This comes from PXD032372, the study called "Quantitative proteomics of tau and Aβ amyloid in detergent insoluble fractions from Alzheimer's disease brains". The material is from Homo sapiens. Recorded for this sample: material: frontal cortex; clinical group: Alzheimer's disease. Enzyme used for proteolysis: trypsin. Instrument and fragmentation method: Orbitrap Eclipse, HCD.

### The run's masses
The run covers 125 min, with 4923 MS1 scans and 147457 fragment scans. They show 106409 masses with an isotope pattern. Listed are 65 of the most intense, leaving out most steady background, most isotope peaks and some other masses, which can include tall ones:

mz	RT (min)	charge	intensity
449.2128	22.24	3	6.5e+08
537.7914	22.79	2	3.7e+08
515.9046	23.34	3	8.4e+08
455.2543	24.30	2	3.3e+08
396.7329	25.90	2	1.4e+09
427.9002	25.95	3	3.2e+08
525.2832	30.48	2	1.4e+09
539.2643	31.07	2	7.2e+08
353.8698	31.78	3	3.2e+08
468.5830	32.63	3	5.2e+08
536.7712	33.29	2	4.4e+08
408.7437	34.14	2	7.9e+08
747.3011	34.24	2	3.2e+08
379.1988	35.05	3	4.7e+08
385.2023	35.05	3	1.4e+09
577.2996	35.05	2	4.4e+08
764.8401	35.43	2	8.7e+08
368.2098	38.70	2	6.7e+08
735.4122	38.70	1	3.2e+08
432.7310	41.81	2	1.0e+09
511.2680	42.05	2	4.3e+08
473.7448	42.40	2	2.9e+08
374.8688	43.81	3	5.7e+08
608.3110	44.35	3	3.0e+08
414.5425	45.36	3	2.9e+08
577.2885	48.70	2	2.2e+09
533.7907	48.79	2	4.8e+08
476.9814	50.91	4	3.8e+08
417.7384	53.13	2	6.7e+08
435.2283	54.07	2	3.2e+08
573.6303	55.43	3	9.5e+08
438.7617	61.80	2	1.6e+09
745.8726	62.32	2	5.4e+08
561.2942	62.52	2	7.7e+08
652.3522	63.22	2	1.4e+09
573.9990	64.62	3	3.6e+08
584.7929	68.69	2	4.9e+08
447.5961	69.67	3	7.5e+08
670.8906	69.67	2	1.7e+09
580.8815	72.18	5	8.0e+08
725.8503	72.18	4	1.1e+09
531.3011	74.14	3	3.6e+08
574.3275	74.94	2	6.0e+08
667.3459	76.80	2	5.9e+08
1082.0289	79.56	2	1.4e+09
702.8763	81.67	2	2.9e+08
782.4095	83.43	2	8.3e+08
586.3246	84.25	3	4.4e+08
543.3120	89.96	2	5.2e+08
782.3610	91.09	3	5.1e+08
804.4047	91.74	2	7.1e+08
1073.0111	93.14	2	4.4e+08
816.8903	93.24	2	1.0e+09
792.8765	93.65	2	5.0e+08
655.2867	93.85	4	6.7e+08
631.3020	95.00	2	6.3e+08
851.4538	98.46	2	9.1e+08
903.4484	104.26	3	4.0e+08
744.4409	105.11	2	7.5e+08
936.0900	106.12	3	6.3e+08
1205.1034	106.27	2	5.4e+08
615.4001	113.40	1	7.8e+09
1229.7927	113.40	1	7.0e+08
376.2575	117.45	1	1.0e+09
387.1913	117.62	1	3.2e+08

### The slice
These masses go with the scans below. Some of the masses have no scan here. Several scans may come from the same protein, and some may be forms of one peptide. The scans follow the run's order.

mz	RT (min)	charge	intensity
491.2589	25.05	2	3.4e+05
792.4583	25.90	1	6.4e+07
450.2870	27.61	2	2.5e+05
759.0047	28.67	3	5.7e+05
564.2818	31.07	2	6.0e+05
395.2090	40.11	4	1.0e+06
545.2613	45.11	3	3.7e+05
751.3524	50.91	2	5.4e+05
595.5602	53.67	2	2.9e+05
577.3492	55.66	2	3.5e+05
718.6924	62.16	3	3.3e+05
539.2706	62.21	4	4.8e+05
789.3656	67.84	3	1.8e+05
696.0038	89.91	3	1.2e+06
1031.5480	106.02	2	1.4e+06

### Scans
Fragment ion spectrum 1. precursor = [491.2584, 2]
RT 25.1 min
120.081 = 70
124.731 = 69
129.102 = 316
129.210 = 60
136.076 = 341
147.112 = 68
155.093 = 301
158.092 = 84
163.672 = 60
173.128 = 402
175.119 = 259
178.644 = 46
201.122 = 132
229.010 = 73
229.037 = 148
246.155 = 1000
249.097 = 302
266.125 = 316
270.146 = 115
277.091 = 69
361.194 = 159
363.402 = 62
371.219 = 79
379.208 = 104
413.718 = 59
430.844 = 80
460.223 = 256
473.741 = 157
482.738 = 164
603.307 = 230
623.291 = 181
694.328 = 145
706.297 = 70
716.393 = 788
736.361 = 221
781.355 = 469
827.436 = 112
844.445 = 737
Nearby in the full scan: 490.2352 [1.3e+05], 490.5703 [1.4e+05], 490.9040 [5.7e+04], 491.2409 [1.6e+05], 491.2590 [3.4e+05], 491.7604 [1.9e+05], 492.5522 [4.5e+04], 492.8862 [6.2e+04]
Interpreted peaks:
ion	m/z
y2	246.155
y6	716.393
y7	844.445
b2	266.125
b2-NH3	249.097
y1	175.119
y5	603.307
b6	736.361
b3-H2O	361.194
b3	379.208
y1-NH3	158.092
Potential peptides:
- HQLLEDAR: 99%

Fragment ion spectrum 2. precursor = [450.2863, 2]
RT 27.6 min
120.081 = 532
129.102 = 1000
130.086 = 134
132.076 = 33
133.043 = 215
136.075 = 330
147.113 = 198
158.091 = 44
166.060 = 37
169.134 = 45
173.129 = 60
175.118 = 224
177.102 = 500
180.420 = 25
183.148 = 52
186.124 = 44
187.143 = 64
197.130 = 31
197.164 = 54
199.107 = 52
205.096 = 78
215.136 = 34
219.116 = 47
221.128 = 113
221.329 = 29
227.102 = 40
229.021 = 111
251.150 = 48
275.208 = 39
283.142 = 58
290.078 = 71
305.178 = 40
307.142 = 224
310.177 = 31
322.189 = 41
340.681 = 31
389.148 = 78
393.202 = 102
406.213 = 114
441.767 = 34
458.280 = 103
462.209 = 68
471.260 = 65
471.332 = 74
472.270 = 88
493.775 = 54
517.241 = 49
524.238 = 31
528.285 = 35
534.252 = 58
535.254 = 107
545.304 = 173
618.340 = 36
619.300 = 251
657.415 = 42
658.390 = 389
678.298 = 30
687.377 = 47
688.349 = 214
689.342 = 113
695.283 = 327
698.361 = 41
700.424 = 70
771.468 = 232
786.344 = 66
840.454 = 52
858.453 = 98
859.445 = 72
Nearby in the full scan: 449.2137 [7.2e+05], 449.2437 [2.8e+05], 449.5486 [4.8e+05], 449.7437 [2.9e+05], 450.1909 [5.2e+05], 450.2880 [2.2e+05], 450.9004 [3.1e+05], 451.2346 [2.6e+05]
Interpreted peaks:
ion	m/z
y6	658.390
y7	771.468
y1	175.118
y5	545.304
y4-NH3++	221.128
y4	458.280
y1-NH3	158.091
y5-NH3	528.285
precursor-NH3++	441.767
Potential peptides:
- KLLSPVSR: 98%

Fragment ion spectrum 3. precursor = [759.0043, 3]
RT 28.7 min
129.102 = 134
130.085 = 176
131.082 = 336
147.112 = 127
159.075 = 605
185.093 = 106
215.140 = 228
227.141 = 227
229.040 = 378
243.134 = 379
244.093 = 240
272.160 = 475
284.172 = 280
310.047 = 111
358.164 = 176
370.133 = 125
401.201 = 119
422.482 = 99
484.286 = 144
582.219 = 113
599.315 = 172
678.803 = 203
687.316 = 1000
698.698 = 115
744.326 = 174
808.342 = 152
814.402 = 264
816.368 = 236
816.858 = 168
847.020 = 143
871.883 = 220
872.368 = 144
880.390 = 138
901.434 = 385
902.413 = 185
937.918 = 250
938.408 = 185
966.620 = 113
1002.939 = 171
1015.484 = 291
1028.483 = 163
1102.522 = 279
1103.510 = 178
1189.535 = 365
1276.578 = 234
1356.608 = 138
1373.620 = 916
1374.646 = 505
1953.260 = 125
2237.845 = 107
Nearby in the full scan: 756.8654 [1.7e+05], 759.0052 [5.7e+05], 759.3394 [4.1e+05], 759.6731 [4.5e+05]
Interpreted peaks:
ion	m/z
y13++	687.316
y13	1373.620
b2	159.075
b3	272.160
y8	901.434
internal LE	243.134
y11	1189.535
a2	131.082
y9	1015.484
y2	284.172
y10	1102.522
y7	814.402
y18++	937.918
internal DQ	244.093
y16++	816.368
y12	1276.578
internal LE-CO	215.140
y17-NH3++	871.883
y13-NH3++	678.803
y1-NH3	130.085
y14++	744.326
y5	599.315
y4	484.286
y17++	880.390
y13-NH3	1356.608
y1-H2O	129.102
y1	147.112
b4	401.201
internal PS	185.093
Potential peptides:
- SALEDQGSNPSSSNSSQDSLHK: 99%

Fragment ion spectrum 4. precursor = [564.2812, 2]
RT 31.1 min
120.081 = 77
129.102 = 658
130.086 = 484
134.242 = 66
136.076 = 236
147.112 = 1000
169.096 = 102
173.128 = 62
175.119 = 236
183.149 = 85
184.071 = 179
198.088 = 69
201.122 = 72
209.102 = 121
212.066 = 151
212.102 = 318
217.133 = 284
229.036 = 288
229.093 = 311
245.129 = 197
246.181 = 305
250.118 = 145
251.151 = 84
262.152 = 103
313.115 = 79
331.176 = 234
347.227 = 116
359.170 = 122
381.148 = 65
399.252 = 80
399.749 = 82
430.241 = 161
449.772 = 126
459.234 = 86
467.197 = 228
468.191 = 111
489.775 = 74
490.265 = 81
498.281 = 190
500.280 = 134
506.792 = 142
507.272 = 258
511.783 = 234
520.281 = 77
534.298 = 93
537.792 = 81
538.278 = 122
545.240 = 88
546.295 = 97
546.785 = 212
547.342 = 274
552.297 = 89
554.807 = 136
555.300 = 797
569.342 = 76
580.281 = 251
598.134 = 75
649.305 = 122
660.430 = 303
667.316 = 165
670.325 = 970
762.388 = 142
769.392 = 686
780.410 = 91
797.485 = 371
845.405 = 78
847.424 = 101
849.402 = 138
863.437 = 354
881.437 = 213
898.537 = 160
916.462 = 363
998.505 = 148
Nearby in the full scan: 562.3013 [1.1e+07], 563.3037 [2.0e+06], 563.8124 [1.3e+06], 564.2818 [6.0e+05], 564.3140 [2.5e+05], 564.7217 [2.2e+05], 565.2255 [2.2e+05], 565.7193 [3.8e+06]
Interpreted peaks:
ion	m/z
y6	670.325
y5	555.300
y7	769.392
y8	916.462
b3	212.102
y1	175.119
a4	331.176
y2-NH3	245.129
y4	498.281
y5-NH3	538.278
b4	359.170
y2	262.152
immonium F	120.081
Potential peptides:
- GGPFVDGVHSR: 99%

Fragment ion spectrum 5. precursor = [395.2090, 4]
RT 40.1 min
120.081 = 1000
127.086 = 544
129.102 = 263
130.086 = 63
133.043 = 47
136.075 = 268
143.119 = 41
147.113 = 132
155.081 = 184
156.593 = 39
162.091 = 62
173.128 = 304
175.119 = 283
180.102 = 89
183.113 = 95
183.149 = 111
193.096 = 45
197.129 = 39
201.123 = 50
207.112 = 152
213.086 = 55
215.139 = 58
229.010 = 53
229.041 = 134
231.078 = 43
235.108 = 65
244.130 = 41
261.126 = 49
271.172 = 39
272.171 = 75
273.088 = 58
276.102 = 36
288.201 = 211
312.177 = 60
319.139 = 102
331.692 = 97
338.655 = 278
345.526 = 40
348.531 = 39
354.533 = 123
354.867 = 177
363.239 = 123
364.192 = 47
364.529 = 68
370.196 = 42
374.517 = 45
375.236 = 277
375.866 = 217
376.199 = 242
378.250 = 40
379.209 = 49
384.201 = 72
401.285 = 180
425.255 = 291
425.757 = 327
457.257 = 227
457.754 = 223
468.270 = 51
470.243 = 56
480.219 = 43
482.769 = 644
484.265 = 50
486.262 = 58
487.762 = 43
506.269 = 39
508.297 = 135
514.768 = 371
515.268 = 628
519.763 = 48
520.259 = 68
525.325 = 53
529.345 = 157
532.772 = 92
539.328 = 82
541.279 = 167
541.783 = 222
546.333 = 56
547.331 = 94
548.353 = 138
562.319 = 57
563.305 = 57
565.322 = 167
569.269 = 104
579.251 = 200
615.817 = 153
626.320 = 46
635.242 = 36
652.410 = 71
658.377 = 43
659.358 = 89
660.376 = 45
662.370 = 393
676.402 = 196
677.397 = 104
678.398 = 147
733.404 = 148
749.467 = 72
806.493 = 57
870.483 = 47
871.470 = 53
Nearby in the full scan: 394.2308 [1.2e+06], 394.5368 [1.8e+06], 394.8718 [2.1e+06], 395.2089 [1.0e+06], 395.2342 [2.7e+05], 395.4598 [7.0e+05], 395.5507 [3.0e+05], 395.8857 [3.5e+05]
Interpreted peaks:
ion	m/z
immonium F	120.081
y6	662.370
y1	175.119
y5	565.322
y12++	615.817
a2	207.112
y7	733.404
y6++	331.692
b2	235.108
y2	312.177
y9++	486.262
y4	468.270
y8	870.483
b5	506.269
y2++	156.593
Potential peptides:
- FSLGTTTHAPPGVHR: 99%

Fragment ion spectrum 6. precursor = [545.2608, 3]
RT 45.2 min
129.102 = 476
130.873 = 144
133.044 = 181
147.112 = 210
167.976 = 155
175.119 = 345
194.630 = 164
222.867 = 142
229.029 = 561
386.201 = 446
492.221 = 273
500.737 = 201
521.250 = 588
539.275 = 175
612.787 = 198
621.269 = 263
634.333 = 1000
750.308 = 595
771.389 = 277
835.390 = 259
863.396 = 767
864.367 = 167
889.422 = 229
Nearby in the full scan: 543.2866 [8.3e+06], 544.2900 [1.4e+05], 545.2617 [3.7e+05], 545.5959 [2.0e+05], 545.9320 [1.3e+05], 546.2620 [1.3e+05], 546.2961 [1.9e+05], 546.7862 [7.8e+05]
Interpreted peaks:
ion	m/z
y5	634.333
b7	863.396
b6	750.308
y4	521.250
y6++	386.201
y1	175.119
y6	771.389
b4	492.221
b5	621.269
b8++	500.737
immonium C(cam)	133.044
Potential peptides:
- RYGDEELHLC[+57.0215]VSR: 99%

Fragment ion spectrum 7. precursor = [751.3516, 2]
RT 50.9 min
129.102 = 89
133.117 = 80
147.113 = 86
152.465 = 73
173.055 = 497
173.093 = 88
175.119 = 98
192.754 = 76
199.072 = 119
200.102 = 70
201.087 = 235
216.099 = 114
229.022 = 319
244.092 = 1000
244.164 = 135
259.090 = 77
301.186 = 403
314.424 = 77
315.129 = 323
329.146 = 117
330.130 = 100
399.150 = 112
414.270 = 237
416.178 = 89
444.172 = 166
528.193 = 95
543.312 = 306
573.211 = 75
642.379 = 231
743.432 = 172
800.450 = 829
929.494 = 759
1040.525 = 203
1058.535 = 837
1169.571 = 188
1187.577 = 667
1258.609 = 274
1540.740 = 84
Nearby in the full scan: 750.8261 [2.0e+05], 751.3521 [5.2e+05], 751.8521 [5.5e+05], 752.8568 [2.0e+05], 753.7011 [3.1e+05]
Interpreted peaks:
ion	m/z
b3	244.092
y10	1058.535
y8	800.450
y9	929.494
y11	1187.577
b2	173.055
y3	301.186
b4	315.129
y5	543.312
y12	1258.609
y4	414.270
internal AE	201.087
y6	642.379
y10-H2O	1040.525
y11-H2O	1169.571
y7	743.432
b5	444.172
y2	244.164
internal GAAE	329.146
a3	216.099
internal AEE	330.130
y1-H2O	129.102
a5	416.178
internal AE-CO	173.093
y1	147.113
internal EE	259.090
b6	573.211
internal GAA	200.102
Potential peptides:
- DGAAEEEGTVELGPK: 99%

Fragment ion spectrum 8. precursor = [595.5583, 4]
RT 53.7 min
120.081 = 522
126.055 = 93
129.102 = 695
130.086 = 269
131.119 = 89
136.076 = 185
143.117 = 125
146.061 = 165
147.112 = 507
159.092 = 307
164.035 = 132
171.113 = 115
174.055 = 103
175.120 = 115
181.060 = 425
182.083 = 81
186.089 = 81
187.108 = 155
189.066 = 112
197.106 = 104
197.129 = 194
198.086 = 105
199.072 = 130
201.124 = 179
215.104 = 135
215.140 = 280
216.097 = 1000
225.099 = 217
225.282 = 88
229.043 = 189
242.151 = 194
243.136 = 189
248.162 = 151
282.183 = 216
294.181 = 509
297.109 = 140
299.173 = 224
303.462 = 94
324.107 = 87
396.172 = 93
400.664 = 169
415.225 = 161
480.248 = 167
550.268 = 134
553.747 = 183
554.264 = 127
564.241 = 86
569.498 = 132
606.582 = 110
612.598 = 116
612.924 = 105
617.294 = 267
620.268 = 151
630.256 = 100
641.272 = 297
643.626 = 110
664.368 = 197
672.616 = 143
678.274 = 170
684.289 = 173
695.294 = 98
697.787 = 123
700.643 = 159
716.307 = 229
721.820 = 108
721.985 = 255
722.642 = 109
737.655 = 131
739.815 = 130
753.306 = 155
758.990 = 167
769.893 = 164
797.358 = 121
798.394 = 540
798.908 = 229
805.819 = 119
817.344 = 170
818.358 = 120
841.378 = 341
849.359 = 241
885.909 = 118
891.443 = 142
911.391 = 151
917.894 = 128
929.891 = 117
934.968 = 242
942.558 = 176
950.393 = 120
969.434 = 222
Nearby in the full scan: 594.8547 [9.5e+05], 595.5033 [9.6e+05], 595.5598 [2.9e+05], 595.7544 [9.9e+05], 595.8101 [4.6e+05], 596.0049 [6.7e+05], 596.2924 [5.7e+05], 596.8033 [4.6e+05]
Interpreted peaks: none
Potential peptides: no reliable match

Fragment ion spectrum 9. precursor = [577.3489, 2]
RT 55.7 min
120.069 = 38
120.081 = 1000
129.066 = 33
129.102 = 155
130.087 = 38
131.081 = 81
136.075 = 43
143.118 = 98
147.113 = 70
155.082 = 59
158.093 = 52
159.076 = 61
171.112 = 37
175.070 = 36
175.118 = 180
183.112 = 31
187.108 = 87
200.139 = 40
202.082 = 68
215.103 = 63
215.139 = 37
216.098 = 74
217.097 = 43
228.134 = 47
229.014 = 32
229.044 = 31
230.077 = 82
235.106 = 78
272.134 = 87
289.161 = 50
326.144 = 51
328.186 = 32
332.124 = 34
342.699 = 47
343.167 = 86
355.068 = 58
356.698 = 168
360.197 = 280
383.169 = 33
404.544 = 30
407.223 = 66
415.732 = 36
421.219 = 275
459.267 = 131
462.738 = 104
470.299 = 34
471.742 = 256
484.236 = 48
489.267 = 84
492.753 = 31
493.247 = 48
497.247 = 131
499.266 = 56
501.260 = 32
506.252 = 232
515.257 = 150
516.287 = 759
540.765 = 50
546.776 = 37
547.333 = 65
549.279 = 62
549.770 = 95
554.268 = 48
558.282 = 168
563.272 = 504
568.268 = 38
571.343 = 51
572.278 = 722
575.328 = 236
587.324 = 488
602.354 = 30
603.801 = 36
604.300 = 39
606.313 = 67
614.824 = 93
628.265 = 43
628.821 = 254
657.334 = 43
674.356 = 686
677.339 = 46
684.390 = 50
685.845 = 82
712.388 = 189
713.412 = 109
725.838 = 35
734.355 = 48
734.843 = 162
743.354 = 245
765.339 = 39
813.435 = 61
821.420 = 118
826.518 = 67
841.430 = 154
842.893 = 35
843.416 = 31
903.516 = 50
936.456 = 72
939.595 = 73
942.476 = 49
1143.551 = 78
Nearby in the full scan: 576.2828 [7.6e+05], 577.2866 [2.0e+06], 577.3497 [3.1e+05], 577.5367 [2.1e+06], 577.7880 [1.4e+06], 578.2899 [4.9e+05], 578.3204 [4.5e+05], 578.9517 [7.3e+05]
Interpreted peaks: none
Potential peptides: none found
Seems to contain ions of: RLTGFHETSNINDFSAGVANR, 4+, precursor 577.29. Ions: y1 175.118, y2 289.161, y3 360.197, y4 459.267, y5 516.287, b5 575.328, y6 587.324, y7 674.356, b6 712.388, b7 841.430, y9 936.456, b8 942.476, b10 1143.551

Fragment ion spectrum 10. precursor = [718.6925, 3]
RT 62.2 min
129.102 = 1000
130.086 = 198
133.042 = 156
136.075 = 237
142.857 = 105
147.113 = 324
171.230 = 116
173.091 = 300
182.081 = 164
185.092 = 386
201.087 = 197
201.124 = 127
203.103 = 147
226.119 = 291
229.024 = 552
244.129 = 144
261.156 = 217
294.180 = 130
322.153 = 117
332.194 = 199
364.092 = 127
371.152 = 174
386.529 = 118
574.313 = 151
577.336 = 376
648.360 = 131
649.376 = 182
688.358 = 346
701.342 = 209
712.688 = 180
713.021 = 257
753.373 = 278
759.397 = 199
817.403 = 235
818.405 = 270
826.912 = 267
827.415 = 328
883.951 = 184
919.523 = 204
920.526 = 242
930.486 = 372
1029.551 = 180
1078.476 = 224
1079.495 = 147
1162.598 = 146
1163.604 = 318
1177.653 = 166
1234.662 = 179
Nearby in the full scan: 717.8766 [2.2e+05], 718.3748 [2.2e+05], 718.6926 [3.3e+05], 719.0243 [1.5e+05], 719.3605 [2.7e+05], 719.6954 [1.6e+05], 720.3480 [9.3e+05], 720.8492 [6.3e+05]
Interpreted peaks:
ion	m/z
y1-H2O	129.102
y8	930.486
y6	688.358
y14++ isotope	827.415
y1	147.113
a2	173.091
y14-NH3++	818.405
y14++	826.912
precursor-NH3+++	713.021
y7	817.403
b10-H2O	1078.476
y2	261.156
y3	332.194
y1-NH3	130.086
b2	201.087
precursor-H2O+++	712.688
b4-H2O	371.152
y5	574.313
y2-NH3	244.129
Potential peptides:
- EATSIHDLNDKLENELANK: 99%

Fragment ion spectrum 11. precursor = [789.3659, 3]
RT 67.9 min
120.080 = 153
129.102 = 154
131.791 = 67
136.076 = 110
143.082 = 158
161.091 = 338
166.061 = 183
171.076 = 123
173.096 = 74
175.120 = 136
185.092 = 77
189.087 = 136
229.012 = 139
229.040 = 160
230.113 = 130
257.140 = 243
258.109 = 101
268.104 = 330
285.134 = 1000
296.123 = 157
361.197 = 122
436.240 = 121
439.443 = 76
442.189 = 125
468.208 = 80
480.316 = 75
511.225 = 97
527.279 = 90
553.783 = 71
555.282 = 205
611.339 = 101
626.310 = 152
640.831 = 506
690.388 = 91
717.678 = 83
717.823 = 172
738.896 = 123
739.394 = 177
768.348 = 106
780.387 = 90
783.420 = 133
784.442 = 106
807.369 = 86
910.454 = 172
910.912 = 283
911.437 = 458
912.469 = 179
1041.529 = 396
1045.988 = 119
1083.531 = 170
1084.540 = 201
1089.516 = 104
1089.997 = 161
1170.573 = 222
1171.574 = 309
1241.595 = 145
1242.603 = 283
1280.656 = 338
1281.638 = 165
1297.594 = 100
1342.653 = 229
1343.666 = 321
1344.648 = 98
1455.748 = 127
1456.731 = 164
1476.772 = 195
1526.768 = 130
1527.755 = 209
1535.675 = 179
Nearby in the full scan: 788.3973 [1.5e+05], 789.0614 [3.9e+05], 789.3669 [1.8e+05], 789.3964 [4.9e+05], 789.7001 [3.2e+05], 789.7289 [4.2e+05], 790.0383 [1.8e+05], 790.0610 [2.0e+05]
Interpreted peaks:
ion	m/z
a2	161.091
y15++	910.912
y13	1535.675
y12++	717.823
y1-H2O	129.102
b2	189.087
b2-H2O	171.076
y4	436.240
y18++	1045.988
y13++	768.348
y19++	1089.516
b3-H2O	258.109
y11	1297.594
Potential peptides:
- TSSGNVWVTHEEMETLETSTK: 90%
Looks chimeric with: FHPSEQLALTASGDQTAHIWR, 3+, precursor 789.06. Ions: y1 175.120, b2 285.134, y2 361.197, y4 611.339, y9 1083.531, y11 1241.595, y12 1342.653, y14 1526.768

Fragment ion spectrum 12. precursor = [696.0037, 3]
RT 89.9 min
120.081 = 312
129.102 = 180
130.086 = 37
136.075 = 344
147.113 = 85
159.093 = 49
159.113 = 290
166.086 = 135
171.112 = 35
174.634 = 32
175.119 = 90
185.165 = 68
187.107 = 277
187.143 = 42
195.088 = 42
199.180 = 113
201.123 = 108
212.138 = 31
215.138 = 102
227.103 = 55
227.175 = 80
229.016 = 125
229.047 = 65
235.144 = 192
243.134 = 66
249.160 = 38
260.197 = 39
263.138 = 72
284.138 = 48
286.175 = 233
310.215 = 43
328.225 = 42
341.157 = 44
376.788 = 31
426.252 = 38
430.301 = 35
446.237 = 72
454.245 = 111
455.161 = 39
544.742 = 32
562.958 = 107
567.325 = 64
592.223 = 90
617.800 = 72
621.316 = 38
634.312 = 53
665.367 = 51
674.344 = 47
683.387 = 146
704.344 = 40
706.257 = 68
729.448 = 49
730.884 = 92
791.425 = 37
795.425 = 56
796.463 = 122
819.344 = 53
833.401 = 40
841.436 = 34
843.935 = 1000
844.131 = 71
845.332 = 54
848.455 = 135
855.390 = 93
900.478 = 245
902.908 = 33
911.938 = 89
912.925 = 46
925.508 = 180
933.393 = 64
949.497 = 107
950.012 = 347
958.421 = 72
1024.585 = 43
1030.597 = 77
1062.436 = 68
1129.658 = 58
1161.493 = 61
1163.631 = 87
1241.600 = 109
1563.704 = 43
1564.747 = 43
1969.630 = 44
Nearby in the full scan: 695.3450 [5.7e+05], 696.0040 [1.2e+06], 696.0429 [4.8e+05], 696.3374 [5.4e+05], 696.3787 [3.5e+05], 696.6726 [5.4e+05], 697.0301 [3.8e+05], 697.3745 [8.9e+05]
Interpreted peaks:
ion	m/z
immonium F	120.081
b8	925.508
b6	683.387
y1	166.086
b7	796.463
y4	592.223
y8	1062.436
y5	706.257
y7	933.393
y9	1161.493
y6	819.344
b6-H2O	665.367
immonium W	159.093
b9	1024.585
y3	455.161
b2-H2O	212.138
Potential peptides:
- KTPWGIIEVENLNHC[+57.0215]EF: 99%

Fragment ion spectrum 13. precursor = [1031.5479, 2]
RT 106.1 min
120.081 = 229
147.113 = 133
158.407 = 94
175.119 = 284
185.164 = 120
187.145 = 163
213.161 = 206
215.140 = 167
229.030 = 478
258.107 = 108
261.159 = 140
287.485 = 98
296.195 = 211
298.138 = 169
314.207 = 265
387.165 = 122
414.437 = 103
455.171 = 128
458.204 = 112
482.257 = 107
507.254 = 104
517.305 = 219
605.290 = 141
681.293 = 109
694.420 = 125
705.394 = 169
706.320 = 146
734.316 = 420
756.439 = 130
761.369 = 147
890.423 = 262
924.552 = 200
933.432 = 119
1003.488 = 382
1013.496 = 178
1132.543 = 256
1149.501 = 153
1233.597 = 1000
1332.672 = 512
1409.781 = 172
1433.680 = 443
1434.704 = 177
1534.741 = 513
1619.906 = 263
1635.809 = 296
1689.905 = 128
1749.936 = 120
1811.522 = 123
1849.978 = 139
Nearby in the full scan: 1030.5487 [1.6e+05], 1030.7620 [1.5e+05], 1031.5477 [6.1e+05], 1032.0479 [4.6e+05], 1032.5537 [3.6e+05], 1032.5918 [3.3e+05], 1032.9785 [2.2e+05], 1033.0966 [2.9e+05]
Interpreted peaks:
ion	m/z
y11	1233.597
y14	1534.741
y12	1332.672
y9	1003.488
y15	1635.809
y1	175.119
b3	314.207
y8	890.423
y10	1132.543
y5	517.305
b3-H2O	296.195
b2	213.161
internal TL	215.140
internal TL-CO	187.145
y7	761.369
a2	185.164
Potential peptides:
- LVTLTTTVTELEEDLGTAR: 99%

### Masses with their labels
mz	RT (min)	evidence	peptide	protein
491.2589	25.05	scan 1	HQLLEDAR	PPFIA4
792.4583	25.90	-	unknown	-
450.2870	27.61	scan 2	KLLSPVSR	PPFIA4
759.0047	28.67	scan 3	SALEDQGSNPSSSNSSQDSLHK	PPFIA4
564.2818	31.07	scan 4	GGPFVDGVHSR	PPFIA4
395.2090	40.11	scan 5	FSLGTTTHAPPGVHR	PPFIA4
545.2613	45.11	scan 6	RYGDEELHLC[+57.0215]VSR	INSR
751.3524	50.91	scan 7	DGAAEEEGTVELGPK	PPFIA4
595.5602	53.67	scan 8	unknown	-
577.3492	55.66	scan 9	unknown	-
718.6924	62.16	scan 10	EATSIHDLNDKLENELANK	PPFIA4
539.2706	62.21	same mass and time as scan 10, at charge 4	EATSIHDLNDKLENELANK	PPFIA4
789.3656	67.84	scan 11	TSSGNVWVTHEEMETLETSTK	PPFIA4
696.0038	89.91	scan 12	KTPWGIIEVENLNHC[+57.0215]EF	SEPTIN3
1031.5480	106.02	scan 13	LVTLTTTVTELEEDLGTAR	PPFIA4

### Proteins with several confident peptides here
- Scans 1, 2, 3, 4, 5, 7, 10, 11 and 13: 9 peptides of Liprin-alpha-4 (PPFIA4, O75335). These scans cover residues 204-218, 249-267, 311-329, 498-508, 519-533, 678-685, 725-746, 813-820 and 906-926 of its 1185 residues.